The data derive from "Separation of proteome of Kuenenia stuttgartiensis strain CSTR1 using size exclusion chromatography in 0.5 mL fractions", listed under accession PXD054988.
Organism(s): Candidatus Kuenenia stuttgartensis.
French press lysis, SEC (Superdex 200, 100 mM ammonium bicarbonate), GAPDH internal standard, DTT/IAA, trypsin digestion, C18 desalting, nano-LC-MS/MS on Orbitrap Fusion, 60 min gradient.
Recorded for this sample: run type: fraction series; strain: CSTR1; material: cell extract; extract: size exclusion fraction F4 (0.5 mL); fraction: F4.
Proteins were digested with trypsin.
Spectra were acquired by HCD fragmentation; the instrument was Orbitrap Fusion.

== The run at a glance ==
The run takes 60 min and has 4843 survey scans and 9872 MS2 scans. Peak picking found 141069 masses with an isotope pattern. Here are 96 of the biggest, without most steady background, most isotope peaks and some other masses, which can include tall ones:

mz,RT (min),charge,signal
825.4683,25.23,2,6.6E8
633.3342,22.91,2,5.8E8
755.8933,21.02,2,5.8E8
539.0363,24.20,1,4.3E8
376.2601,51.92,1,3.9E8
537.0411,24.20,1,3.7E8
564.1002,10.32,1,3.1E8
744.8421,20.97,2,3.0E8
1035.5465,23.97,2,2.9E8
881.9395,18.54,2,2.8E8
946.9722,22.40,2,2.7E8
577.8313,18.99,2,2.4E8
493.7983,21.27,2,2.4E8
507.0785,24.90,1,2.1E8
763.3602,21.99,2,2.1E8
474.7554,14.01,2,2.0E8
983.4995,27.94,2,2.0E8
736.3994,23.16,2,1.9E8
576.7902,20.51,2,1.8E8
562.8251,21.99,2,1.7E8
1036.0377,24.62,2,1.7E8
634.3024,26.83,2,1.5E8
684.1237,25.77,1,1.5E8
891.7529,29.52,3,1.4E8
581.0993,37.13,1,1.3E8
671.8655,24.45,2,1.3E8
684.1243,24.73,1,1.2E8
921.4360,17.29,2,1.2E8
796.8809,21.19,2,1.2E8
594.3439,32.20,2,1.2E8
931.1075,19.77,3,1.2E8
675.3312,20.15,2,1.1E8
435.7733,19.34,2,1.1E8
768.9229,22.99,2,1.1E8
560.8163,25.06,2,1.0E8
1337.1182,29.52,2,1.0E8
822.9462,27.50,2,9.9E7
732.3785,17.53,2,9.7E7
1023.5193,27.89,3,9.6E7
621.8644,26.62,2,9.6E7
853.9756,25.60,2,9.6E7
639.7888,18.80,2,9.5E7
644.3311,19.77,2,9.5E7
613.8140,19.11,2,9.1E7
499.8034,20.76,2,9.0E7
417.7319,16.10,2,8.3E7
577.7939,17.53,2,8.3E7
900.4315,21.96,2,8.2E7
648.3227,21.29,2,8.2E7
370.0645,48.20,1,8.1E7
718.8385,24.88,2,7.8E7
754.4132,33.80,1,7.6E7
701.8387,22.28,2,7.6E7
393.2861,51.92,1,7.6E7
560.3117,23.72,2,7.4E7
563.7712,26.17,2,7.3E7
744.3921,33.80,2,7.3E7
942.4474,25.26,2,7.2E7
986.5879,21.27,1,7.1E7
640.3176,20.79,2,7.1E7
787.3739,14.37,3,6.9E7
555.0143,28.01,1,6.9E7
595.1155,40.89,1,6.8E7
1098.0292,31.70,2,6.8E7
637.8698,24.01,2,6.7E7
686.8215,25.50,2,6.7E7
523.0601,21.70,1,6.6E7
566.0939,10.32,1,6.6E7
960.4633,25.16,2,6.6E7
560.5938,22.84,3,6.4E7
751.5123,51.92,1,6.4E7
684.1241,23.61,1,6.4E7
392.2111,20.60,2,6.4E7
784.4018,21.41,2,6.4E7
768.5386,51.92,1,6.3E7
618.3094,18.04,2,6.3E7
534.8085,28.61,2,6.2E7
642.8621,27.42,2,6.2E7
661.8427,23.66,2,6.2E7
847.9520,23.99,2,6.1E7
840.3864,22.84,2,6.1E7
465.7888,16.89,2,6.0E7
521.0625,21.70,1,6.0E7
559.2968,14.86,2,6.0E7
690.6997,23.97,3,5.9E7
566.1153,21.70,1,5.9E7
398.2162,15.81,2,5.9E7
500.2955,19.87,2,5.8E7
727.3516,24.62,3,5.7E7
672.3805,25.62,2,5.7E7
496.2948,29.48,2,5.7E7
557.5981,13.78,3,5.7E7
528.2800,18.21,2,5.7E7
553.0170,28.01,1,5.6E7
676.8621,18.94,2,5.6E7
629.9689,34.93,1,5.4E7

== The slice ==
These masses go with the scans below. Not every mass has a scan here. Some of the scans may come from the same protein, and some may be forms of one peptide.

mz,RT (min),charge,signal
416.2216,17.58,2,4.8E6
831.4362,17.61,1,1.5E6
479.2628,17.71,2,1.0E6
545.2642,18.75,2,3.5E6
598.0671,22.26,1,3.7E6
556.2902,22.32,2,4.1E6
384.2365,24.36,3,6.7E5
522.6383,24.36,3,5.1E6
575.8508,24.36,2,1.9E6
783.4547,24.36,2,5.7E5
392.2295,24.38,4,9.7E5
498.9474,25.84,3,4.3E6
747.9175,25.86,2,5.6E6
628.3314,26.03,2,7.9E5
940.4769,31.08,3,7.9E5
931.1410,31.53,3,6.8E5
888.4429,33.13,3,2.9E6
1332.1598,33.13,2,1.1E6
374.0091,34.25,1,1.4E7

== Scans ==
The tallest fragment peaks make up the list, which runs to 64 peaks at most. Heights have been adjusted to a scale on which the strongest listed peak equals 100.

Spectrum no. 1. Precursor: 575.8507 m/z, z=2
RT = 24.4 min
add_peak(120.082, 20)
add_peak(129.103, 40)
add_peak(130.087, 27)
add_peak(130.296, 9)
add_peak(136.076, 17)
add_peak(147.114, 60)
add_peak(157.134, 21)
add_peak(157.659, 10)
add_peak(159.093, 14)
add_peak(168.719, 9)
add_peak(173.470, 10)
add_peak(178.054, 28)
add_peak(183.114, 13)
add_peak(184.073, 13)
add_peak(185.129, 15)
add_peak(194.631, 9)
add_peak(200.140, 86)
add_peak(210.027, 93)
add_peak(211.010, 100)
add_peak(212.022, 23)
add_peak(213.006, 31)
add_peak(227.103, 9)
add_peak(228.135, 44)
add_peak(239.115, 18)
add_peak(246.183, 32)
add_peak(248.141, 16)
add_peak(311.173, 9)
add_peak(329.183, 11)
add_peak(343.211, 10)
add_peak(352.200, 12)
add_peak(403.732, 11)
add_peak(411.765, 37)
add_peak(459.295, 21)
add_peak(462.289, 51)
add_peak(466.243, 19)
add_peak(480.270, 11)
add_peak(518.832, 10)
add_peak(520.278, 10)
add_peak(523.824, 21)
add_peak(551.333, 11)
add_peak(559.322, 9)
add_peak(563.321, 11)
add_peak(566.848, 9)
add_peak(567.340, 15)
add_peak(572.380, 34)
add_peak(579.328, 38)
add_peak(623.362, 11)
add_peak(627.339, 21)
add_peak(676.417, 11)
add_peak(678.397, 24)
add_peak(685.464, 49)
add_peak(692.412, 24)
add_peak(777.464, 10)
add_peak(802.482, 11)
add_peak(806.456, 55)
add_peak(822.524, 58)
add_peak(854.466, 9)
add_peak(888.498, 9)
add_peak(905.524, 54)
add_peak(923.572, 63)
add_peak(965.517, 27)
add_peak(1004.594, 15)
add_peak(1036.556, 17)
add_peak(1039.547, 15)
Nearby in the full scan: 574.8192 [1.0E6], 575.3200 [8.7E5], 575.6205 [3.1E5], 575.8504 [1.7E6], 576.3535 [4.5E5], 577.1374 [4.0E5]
Likeliest peptide: NLTHLINVVK
Posterior probability: 99%
Could also be: nothing close
Protein: Formate--tetrahydrofolate ligase (ftsH, Q1PUK7, Kuenenia stuttgartiensis)
Interpreted peaks: 129.103: y1-H2O, 130.087: y1-NH3, 147.114: y1, 200.140: a2, 228.135: b2, 239.115: internal-TH, 246.183: y2, 311.173: b3-H2O, 329.183: b3, 352.200: internal-LTH, 403.732: b7 2+, 411.765: y7 2+, 459.295: y4, 462.289: y8 2+, 466.243: b4, 518.832: y9 2+, 551.333: a5, 566.848: parent-H2O 2+, 567.340: parent-NH3 2+, 572.380: y5, 579.328: b5, 685.464: y6, 692.412: b6, 806.456: b7, 822.524: y7, 888.498: b8-NH3, 905.524: b8, 923.572: y8, 1004.594: b9

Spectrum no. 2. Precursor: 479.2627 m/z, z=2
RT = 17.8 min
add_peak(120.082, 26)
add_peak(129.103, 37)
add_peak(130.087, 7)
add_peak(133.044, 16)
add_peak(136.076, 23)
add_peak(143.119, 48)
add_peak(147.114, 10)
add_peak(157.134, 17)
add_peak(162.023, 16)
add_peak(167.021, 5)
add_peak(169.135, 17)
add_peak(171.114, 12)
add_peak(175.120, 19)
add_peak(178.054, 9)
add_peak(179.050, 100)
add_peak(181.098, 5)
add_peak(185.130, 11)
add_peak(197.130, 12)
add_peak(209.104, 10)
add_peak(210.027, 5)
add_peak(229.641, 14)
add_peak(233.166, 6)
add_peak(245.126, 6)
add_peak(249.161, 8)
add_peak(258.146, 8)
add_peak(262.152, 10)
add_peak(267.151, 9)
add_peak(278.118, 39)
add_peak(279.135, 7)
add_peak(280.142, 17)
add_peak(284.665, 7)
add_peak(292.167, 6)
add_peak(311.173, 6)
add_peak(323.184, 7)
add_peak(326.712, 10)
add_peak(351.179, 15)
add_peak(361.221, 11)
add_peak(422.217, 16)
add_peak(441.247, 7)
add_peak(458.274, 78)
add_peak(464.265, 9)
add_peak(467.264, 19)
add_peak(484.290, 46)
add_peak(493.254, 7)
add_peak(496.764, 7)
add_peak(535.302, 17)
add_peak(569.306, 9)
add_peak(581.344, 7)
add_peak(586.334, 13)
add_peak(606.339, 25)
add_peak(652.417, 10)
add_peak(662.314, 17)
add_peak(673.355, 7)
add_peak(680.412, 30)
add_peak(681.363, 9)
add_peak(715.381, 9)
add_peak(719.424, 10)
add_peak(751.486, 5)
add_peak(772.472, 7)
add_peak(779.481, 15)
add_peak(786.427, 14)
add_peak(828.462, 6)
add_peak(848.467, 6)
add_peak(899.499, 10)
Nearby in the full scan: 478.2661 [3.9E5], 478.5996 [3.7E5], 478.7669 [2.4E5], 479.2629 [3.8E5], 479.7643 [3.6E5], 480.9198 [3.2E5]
Likeliest peptide: KAGINPVVC[Carbamidomethyl]
Posterior probability: 98%
Could also be: nothing close
Protein: Formate--tetrahydrofolate ligase (ftsH, Q1PUK7, Kuenenia stuttgartiensis)
Interpreted peaks: 133.044: C(cam) immonium, 179.050: y1, 278.118: y2, 311.173: internal-NPV, 467.264: b5-NH3, 484.290: b5, 581.344: b6, 652.417: a7, 680.412: b7, 751.486: a8, 779.481: b8

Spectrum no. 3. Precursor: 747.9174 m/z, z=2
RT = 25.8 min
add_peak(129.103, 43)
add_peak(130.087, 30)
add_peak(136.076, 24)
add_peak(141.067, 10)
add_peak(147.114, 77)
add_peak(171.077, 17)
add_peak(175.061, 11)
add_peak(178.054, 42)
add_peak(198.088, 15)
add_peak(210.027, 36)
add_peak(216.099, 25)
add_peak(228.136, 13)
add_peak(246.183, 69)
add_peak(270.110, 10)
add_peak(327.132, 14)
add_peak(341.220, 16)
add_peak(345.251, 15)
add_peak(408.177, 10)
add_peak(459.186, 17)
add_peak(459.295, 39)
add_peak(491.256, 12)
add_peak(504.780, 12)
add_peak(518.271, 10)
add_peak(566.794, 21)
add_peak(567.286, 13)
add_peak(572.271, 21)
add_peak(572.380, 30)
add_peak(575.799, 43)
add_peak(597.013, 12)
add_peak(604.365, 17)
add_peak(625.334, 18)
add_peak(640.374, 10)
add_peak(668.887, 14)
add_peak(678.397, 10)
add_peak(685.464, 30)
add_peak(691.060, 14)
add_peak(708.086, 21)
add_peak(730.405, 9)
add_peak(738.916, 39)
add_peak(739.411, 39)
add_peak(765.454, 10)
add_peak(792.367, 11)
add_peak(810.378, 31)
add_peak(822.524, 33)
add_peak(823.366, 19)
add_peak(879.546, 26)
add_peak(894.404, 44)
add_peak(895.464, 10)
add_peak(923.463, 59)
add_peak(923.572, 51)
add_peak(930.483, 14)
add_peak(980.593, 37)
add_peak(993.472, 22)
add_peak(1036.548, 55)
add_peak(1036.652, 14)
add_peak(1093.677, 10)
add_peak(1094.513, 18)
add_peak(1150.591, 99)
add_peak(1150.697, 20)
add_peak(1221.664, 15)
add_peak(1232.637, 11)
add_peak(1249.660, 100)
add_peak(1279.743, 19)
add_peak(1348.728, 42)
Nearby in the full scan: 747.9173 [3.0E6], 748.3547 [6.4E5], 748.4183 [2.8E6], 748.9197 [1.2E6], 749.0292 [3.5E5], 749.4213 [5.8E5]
Likeliest peptide: [Carbamidomethyl]-GTENLTHLINVVK
Posterior probability: 45%
Could also be: none of these 55%
Protein: Formate--tetrahydrofolate ligase (ftsH, Q1PUK7, Kuenenia stuttgartiensis), if the peptide is right
Interpreted peaks: 129.103: y1-H2O, 130.087: y1-NH3, 147.114: y1, 198.088: b2-H2O, 216.099: b2, 228.136: internal-NL, 246.183: y2, 327.132: b3-H2O, 341.220: internal-LIN, 345.251: y3, 459.186: b4, 459.295: y4, 566.794: b10-H2O 2+, 567.286: b10-NH3 2+, 572.271: b5, 572.380: y5, 575.799: b10 2+, 625.334: b11 2+, 640.374: y11 2+, 685.464: y6, 738.916: parent-H2O 2+, 739.411: parent-NH3 2+, 792.367: b7-H2O, 810.378: b7, 822.524: y7, 895.464: a8, 923.463: b8, 923.572: y8, 1036.548: b9, 1036.652: y9, 1150.591: b10, 1150.697: y10, 1221.664: a11, 1232.637: b11-NH3, 1249.660: b11, 1279.743: y11, 1348.728: b12

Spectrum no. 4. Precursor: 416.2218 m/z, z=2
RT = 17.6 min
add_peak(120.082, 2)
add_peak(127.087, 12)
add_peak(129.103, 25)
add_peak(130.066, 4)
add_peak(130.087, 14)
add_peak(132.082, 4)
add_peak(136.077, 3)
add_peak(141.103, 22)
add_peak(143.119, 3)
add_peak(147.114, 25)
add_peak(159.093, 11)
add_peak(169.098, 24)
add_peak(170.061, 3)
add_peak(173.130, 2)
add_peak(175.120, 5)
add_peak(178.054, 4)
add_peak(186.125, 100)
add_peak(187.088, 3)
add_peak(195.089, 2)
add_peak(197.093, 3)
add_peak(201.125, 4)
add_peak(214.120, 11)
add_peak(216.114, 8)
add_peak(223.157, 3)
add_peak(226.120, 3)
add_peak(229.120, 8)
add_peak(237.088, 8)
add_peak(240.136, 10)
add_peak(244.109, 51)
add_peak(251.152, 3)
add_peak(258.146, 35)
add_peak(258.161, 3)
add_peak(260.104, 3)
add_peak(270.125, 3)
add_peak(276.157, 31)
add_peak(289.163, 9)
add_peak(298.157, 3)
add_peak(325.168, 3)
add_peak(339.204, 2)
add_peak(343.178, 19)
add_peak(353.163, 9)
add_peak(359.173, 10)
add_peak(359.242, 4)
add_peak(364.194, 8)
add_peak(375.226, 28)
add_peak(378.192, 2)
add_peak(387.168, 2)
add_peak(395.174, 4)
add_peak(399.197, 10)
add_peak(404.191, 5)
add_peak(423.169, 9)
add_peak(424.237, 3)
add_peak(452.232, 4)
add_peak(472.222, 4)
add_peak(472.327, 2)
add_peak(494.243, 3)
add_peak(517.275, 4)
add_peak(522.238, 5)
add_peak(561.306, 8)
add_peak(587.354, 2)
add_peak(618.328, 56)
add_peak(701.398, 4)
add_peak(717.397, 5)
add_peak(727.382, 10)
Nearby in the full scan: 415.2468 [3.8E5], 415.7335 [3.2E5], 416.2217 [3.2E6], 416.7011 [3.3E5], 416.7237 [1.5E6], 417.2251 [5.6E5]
Likeliest peptide: NVGWVEK
Posterior probability: 99%
Could also be: nothing close
Protein: Formate--tetrahydrofolate ligase (ftsH, Q1PUK7, Kuenenia stuttgartiensis)
Interpreted peaks: 129.103: y1-H2O, 130.087: y1-NH3, 147.114: y1, 159.093: W immonium, 186.125: a2, 197.093: b2-NH3, 201.125: internal-VE-CO, 214.120: b2, 216.114: internal-GW-CO, 229.120: internal-VE, 244.109: internal-GW, 258.146: y2-H2O, 276.157: y2, 343.178: internal-VGW, 375.226: y3, 472.222: internal-GWVE, 561.306: y4, 618.328: y5, 717.397: y6

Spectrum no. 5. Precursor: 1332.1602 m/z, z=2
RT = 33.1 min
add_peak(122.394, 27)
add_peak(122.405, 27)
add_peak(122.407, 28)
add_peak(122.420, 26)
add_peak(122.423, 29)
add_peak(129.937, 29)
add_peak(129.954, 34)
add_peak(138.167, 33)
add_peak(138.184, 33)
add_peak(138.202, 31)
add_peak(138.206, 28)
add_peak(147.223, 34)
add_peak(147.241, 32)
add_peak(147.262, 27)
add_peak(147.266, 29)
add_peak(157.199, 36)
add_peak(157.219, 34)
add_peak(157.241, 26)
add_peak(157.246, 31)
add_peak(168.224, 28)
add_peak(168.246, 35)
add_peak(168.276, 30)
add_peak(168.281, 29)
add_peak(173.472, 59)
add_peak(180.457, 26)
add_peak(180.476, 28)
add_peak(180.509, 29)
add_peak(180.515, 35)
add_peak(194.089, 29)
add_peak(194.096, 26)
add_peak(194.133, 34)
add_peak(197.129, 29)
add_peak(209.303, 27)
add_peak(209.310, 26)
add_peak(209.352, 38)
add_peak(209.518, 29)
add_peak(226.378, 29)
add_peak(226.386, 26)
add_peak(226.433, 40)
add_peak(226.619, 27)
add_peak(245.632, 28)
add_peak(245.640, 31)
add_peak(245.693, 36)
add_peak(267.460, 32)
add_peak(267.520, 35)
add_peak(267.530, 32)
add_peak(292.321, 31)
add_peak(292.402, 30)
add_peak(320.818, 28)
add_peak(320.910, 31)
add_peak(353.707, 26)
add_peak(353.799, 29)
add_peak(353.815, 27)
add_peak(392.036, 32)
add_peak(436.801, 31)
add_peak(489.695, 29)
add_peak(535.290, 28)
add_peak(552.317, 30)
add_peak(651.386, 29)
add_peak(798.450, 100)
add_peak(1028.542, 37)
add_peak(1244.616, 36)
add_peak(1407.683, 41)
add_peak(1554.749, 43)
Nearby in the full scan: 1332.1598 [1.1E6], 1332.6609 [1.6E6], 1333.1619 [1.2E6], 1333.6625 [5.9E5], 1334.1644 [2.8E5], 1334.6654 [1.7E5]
Likeliest peptide: AGINPVVC[Carbamidomethyl]INAFYTDTEPEINAVR
Posterior probability: 90%
Could also be: nothing close
Protein: Formate--tetrahydrofolate ligase (ftsH, Q1PUK7, Kuenenia stuttgartiensis)
Interpreted peaks: 535.290: b6-NH3, 552.317: b6, 651.386: b7, 798.450: y7, 1028.542: y9, 1244.616: y11, 1407.683: y12, 1554.749: y13

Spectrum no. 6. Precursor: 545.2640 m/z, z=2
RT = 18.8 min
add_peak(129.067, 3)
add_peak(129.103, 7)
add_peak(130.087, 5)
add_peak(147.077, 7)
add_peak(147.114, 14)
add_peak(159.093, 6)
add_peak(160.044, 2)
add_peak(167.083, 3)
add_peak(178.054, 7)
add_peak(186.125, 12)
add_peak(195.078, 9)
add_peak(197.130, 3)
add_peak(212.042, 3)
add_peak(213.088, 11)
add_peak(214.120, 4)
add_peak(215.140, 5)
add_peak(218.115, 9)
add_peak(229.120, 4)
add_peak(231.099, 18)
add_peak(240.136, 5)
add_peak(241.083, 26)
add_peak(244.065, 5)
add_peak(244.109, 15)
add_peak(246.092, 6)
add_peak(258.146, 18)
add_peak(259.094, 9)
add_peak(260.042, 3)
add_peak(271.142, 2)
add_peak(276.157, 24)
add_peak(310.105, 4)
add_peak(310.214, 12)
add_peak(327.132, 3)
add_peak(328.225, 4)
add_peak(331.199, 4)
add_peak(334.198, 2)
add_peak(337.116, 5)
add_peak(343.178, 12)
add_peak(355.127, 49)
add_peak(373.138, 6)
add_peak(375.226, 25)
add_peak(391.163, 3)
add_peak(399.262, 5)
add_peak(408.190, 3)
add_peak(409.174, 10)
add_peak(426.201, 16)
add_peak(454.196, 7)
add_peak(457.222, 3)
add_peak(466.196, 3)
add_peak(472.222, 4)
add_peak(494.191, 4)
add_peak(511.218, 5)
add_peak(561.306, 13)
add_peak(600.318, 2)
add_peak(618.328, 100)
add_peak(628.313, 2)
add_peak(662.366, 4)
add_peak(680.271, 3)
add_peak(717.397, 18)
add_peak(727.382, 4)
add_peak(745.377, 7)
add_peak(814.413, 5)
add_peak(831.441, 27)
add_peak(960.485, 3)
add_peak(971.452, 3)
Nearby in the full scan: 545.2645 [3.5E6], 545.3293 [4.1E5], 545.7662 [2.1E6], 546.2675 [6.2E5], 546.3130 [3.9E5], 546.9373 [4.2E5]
Compared with scan 4, the neutral mass is about 258.08 Da heavier. Recurring here: scan 4's y1, y2, y3, y4, y5 and y6.
Likeliest peptide: EENVGWVEK
Posterior probability: 99%
Could also be: nothing close
Protein: Formate--tetrahydrofolate ligase (ftsH, Q1PUK7, Kuenenia stuttgartiensis)
Interpreted peaks: 129.103: y1-H2O, 130.087: y1-NH3, 147.114: y1, 159.093: W immonium, 186.125: internal-NV-CO, 214.120: internal-NV, 229.120: internal-VE, 231.099: a2, 241.083: b2-H2O, 244.109: internal-GW, 258.146: y2-H2O, 259.094: b2, 271.142: internal-NVG, 276.157: y2, 343.178: internal-VGW, 355.127: b3-H2O, 373.138: b3, 375.226: y3, 454.196: b4-H2O, 457.222: internal-NVGW, 472.222: internal-GWVE, 511.218: b5-H2O, 561.306: y4, 600.318: y5-H2O, 618.328: y5, 717.397: y6, 814.413: y7-NH3, 831.441: y7, 960.485: y8

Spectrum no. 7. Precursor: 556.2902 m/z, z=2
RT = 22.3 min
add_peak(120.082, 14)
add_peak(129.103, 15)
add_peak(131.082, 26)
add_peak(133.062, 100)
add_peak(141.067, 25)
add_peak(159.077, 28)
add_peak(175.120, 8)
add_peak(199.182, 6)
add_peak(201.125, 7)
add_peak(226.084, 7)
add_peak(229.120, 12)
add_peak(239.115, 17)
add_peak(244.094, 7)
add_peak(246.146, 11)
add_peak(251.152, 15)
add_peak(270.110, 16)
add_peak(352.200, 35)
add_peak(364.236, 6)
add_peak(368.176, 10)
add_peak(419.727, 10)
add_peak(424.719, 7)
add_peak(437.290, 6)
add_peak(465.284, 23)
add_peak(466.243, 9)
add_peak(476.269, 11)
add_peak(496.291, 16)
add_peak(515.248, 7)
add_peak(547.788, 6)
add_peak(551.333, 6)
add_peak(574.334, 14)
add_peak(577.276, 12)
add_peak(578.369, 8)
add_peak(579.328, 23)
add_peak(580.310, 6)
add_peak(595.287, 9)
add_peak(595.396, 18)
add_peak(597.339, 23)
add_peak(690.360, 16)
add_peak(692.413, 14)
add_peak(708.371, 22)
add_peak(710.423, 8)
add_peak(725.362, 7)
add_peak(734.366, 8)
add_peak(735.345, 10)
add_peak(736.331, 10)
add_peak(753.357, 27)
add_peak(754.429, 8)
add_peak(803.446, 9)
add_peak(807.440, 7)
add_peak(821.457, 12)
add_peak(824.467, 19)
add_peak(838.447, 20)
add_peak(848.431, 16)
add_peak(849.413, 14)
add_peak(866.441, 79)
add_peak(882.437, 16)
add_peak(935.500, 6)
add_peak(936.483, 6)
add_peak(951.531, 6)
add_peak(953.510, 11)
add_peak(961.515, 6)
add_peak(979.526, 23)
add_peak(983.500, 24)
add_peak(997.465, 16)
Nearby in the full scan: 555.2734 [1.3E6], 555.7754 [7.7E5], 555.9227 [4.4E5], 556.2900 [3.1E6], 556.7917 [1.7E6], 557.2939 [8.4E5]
Likeliest peptide: GTENLTHLIN
Posterior probability: 99%
Could also be: nothing close
Protein: Formate--tetrahydrofolate ligase (ftsH, Q1PUK7, Kuenenia stuttgartiensis)
Interpreted peaks: 131.082: a2, 133.062: y1, 141.067: b2-H2O, 159.077: b2, 226.084: internal-EN-H2O, 229.120: y2-NH3, 239.115: internal-TH, 244.094: internal-EN, 246.146: y2, 251.152: internal-HL, 270.110: b3-H2O, 352.200: internal-LTH, 364.236: internal-HLI, 368.176: b7-H2O 2+, 424.719: b8-H2O 2+, 465.284: internal-LTHL, 466.243: internal-NLTH, 496.291: y4, 515.248: b5, 579.328: y5-H2O, 580.310: y5-NH3, 597.339: y5, 692.413: y6-H2O, 710.423: y6, 725.362: a7, 735.345: b7-H2O, 736.331: b7-NH3, 753.357: b7, 807.440: y7-NH3, 824.467: y7, 838.447: a8, 848.431: b8-H2O, 849.413: b8-NH3, 866.441: b8, 935.500: y8-H2O, 936.483: y8-NH3, 951.531: a9, 953.510: y8, 961.515: b9-H2O, 979.526: b9

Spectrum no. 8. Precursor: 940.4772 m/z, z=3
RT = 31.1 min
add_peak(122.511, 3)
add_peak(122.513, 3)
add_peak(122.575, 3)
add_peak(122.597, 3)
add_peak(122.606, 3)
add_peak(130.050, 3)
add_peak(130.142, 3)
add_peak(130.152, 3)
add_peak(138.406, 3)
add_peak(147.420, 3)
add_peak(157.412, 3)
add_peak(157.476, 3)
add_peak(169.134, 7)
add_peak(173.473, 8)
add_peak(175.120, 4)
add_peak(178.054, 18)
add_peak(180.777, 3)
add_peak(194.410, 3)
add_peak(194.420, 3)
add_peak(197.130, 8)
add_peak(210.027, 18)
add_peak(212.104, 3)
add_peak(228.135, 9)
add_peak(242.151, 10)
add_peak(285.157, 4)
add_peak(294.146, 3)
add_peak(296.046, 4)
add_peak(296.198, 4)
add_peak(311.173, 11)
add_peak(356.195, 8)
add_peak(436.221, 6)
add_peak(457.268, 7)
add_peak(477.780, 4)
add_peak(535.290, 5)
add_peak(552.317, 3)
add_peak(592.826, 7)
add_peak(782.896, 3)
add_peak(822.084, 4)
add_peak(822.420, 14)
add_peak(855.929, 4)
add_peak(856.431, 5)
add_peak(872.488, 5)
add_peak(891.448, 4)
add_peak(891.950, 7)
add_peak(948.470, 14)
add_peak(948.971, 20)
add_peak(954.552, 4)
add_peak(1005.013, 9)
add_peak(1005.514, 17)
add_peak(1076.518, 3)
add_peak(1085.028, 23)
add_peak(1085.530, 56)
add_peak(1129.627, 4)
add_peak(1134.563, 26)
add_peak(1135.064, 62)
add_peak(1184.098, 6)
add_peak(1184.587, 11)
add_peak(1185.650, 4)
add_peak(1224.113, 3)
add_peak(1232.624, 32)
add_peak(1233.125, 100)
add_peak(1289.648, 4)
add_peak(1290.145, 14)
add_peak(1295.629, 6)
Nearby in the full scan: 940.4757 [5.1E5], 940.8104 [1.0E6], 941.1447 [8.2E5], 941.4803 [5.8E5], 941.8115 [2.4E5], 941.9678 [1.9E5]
Likeliest peptide: AGINPVVC[Carbamidomethyl]INAFYTDTEPEINAVRR
Posterior probability: 99%
Could also be: nothing close
Protein: Formate--tetrahydrofolate ligase (ftsH, Q1PUK7, Kuenenia stuttgartiensis)
Interpreted peaks: 175.120: y1, 242.151: b3, 285.157: internal-GIN, 296.198: internal-PVV, 311.173: internal-NPV, 356.195: b4, 436.221: b5-NH3, 477.780: y8 2+, 535.290: b6-NH3, 552.317: b6, 592.826: y10 2+, 855.929: y14 2+, 856.431: y14 2+ isotope, 891.448: y15 2+, 891.950: y15 2+ isotope, 948.470: y16 2+, 948.971: y16 2+ isotope, 954.552: y8, 1005.013: y17 2+, 1005.514: y17 2+ isotope, 1076.518: y18-NH3 2+, 1085.028: y18 2+, 1085.530: y18 2+ isotope, 1134.563: y19 2+, 1135.064: y19 2+ isotope, 1184.098: y20 2+, 1224.113: y21-NH3 2+, 1232.624: y21 2+, 1289.648: y22 2+

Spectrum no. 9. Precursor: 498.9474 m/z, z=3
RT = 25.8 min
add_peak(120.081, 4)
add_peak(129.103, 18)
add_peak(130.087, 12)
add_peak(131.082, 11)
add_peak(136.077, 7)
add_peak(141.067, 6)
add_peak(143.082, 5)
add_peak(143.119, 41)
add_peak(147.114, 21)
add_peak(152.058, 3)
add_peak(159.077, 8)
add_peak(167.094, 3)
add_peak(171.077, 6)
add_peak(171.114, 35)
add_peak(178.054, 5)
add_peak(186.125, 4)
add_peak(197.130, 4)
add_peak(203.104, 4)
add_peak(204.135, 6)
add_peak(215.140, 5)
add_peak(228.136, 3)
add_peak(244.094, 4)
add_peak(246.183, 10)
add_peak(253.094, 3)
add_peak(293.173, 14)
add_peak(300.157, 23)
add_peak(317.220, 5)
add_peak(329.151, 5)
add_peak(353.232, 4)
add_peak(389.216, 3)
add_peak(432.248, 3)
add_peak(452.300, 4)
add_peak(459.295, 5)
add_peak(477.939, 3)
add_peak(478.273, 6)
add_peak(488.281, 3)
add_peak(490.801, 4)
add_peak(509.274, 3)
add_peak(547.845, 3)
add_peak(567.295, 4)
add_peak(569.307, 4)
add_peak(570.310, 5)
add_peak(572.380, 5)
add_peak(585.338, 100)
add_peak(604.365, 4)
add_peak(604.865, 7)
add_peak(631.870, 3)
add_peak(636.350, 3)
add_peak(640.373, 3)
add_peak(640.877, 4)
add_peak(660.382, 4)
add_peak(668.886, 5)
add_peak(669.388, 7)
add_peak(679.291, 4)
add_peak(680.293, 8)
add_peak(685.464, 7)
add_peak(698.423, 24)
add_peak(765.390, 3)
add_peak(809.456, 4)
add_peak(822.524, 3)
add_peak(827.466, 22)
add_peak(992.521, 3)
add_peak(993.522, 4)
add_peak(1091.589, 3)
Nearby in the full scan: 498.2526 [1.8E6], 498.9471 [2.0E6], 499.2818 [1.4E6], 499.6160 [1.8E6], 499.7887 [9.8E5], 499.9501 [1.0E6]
Relative to scan 1, the neutral mass is about 344.13 Da heavier. Shared peaks include scan 1's y1, y2, y4, y5 and y6.
Likeliest peptide: GTENLTH[Carbamidomethyl]LINVVK
Posterior probability: 55%
Could also be: none of these 45%
Protein: Formate--tetrahydrofolate ligase (ftsH, Q1PUK7, Kuenenia stuttgartiensis), if the peptide is right
Interpreted peaks: 129.103: y1-H2O, 130.087: y1-NH3, 131.082: a2, 141.067: b2-H2O, 147.114: y1, 159.077: b2, 246.183: y2, 459.295: y4, 490.801: y8 2+, 572.380: y5, 604.365: y10 2+, 668.886: y11 2+, 669.388: y11 2+ isotope, 685.464: y6

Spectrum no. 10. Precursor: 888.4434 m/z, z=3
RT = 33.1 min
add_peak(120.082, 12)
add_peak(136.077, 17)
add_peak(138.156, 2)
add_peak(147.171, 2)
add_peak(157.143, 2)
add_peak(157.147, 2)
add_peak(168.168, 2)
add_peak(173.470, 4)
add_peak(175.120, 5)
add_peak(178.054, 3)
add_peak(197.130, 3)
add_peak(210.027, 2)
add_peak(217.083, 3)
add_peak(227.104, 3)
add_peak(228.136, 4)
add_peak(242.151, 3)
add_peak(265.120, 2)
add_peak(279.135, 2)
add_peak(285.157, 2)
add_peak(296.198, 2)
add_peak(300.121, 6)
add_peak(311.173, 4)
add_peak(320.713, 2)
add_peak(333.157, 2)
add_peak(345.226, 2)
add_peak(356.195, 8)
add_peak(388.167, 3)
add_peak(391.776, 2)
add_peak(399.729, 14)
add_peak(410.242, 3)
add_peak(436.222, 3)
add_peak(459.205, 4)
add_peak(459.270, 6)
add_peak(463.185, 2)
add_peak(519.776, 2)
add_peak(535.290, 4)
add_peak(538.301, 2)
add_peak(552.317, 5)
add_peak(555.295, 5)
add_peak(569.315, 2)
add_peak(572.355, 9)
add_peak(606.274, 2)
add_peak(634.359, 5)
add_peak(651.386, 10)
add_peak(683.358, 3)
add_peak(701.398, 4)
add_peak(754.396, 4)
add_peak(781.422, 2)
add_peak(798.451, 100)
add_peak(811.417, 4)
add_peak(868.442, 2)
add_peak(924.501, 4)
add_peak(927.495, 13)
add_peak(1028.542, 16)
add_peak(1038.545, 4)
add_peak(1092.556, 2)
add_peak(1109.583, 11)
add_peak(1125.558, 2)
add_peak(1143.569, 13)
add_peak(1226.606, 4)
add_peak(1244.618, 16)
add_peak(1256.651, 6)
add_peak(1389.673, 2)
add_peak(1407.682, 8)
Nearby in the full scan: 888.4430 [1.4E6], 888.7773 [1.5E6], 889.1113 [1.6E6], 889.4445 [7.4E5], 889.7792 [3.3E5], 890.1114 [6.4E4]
Same neutral mass as scan 5, at another charge and at about the same time. The peaks in common include that scan's b6, b7, y7, y9, y11 and y12.
Likeliest peptide: AGINPVVC[Carbamidomethyl]INAFYTDTEPEINAVR
Posterior probability: 99%
Could also be: nothing close
Protein: Formate--tetrahydrofolate ligase (ftsH, Q1PUK7, Kuenenia stuttgartiensis)
Interpreted peaks: 120.082: F immonium, 136.077: Y immonium, 175.120: y1, 197.130: internal-PV, 217.083: internal-TD, 227.104: internal-EP, 228.136: internal-IN, 242.151: b3, 265.120: internal-YT, 285.157: internal-GIN, 296.198: internal-PVV, 311.173: internal-NPV, 333.157: internal-NAF, 345.226: y3, 356.195: b4, 388.167: internal-C[Carbamidomethyl]IN, 399.729: y7 2+, 410.242: internal-NPVV, 436.222: b5-NH3, 459.205: internal-C[Carbamidomethyl]INA, 459.270: y4, 535.290: b6-NH3, 552.317: b6, 569.315: internal-PVVC[Carbamidomethyl]I, 572.355: y5, 634.359: b7-NH3, 651.386: b7, 683.358: internal-PVVC[Carbamidomethyl]IN, 701.398: y6, 781.422: y7-NH3, 798.451: y7, 811.417: b8, 924.501: b9, 927.495: y8, 1028.542: y9, 1038.545: b10, 1092.556: b11-NH3, 1109.583: b11, 1125.558: y10-H2O, 1143.569: y10, 1226.606: y11-H2O, 1244.618: y11, 1256.651: b12, 1389.673: y12-H2O, 1407.682: y12

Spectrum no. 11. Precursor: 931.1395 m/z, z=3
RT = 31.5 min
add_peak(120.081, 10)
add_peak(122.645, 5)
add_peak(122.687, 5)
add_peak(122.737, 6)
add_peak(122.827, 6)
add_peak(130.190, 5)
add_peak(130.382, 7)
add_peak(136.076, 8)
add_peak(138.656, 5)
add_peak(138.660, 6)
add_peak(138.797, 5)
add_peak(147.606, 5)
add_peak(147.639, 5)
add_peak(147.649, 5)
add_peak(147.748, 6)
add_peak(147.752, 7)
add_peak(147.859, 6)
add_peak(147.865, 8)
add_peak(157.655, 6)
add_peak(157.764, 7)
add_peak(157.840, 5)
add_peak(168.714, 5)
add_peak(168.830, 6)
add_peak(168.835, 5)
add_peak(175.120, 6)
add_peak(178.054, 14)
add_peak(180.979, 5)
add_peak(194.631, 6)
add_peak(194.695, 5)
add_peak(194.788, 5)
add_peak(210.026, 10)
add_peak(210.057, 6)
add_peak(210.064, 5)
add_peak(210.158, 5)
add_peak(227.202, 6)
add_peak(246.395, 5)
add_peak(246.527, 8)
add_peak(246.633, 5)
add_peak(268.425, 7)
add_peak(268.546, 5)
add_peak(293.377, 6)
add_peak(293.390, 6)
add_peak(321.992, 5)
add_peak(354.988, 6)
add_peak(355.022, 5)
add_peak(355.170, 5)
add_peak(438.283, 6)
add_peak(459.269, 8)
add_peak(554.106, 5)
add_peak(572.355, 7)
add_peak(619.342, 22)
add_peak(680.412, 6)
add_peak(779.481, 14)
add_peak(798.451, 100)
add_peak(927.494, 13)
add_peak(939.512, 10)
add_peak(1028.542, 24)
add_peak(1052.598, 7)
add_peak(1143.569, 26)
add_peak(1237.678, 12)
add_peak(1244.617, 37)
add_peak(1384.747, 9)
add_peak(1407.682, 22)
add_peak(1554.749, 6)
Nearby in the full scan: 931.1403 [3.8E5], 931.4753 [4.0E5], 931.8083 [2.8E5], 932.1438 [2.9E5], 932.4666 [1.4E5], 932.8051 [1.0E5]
Against scan 10, the neutral mass is about 128.09 Da heavier. Recurring here: scan 10's y4, y5, y7, y8, y9, y10, y11 and y12. Moved by the same mass: that scan's b6 to 680.412 (b7 here), b7 to 779.481 (b8 here), b8 to 939.512 (b9 here), b9 to 1052.598 (b10 here), b11 to 1237.678 (b12 here).
Likeliest peptide: KAGINPVVC[Carbamidomethyl]INAFYTDTEPEINAVR
Posterior probability: 99%
Could also be: nothing close
Protein: Formate--tetrahydrofolate ligase (ftsH, Q1PUK7, Kuenenia stuttgartiensis)
Interpreted peaks: 120.081: F immonium, 136.076: Y immonium, 175.120: y1, 459.269: y4, 572.355: y5, 619.342: b12 2+, 680.412: b7, 779.481: b8, 798.451: y7, 927.494: y8, 939.512: b9, 1028.542: y9, 1052.598: b10, 1143.569: y10, 1237.678: b12, 1244.617: y11, 1384.747: b13, 1407.682: y12, 1554.749: y13

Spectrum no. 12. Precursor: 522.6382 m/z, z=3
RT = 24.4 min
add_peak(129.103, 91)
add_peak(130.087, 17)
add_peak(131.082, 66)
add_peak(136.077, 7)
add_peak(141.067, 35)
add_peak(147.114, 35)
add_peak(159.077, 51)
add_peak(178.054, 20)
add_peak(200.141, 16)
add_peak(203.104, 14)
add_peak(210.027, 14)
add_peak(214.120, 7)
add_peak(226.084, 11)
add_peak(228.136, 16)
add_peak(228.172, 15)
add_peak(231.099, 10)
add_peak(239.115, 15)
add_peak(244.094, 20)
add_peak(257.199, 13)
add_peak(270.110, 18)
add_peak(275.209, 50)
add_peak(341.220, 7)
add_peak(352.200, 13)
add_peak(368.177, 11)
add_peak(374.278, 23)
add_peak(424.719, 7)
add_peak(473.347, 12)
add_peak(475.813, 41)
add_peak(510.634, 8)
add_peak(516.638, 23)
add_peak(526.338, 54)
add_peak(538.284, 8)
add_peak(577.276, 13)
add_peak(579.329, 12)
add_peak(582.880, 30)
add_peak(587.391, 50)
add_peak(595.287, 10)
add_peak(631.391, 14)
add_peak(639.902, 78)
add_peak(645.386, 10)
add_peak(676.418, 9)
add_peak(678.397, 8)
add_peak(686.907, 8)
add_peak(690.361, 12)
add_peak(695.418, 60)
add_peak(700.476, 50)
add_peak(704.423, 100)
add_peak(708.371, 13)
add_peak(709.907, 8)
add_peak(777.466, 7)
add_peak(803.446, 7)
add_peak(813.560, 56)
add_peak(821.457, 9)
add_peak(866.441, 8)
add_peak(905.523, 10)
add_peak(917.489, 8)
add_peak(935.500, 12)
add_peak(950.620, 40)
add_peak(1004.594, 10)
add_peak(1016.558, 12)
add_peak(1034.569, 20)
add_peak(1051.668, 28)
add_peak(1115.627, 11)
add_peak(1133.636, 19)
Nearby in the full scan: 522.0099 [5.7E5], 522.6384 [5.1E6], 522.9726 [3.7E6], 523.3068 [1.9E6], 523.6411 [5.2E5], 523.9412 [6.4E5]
Relative to scan 7, this peptide measures about 454.33 Da heavier. The peaks in common include that scan's b2 and b8. Moved by the same mass: scan 7's y1 to 587.391 (y5 here), y2 to 700.476 (y6 here), y4 to 950.620 (y8 here), y5 to 1051.668 (y9 here).
Likeliest peptide: GTENLTHLINVVKK
Posterior probability: 99%
Could also be: nothing close
Protein: Formate--tetrahydrofolate ligase (ftsH, Q1PUK7, Kuenenia stuttgartiensis)
Interpreted peaks: 129.103: y1-H2O, 130.087: y1-NH3, 131.082: a2, 141.067: b2-H2O, 147.114: y1, 159.077: b2, 200.141: internal-NL-CO, 203.104: internal-TE-CO, 214.120: internal-NV, 226.084: internal-EN-H2O, 228.136: internal-NL, 228.172: internal-VK, 231.099: internal-TE, 239.115: internal-TH, 244.094: internal-EN, 257.199: y2-H2O, 270.110: b3-H2O, 275.209: y2, 341.220: internal-LIN, 352.200: internal-LTH, 368.177: b7-H2O 2+, 374.278: y3, 424.719: b8-H2O 2+, 473.347: y4, 475.813: y8 2+, 516.638: parent-H2O 3+, 526.338: y9 2+, 538.284: b10-H2O 2+, 582.880: y10 2+, 587.391: y5, 631.391: y11-NH3 2+, 639.902: y11 2+, 695.418: y12-H2O 2+, 700.476: y6, 704.423: y12 2+, 813.560: y7, 866.441: b8, 950.620: y8, 1051.668: y9

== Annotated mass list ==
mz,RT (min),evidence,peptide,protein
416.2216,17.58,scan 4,NVGWVEK,ftsH
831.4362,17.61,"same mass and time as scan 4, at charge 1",NVGWVEK,ftsH
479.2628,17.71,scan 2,KAGINPVVC[Carbamidomethyl],ftsH
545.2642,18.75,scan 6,EENVGWVEK,ftsH
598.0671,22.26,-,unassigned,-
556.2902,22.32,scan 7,GTENLTHLIN,ftsH
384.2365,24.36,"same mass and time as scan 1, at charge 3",NLTHLINVVK,ftsH
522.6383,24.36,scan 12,GTENLTHLINVVKK,ftsH
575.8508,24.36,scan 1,NLTHLINVVK,ftsH
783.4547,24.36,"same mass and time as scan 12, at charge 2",GTENLTHLINVVKK,ftsH
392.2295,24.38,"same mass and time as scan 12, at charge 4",GTENLTHLINVVKK,ftsH
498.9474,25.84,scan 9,GTENLTH[Carbamidomethyl]LINVVK (uncertain),"ftsH, if the peptide is right"
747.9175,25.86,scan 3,[Carbamidomethyl]-GTENLTHLINVVK (only a guess),"ftsH, if the peptide is right"
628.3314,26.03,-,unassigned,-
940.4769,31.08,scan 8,AGINPVVC[Carbamidomethyl]INAFYTDTEPEINAVRR,ftsH
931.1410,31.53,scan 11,KAGINPVVC[Carbamidomethyl]INAFYTDTEPEINAVR,ftsH
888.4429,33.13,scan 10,AGINPVVC[Carbamidomethyl]INAFYTDTEPEINAVR,ftsH
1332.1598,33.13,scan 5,AGINPVVC[Carbamidomethyl]INAFYTDTEPEINAVR,ftsH
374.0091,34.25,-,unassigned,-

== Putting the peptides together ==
- Scans 1, 2, 4, 5, 6, 7, 8, 10, 11 and 12: 9 peptides of Formate--tetrahydrofolate ligase (ftsH, Q1PUK7, Kuenenia stuttgartiensis). These scans cover residues 377-424 of its 587 residues. Scans 3 and 9 may belong here too.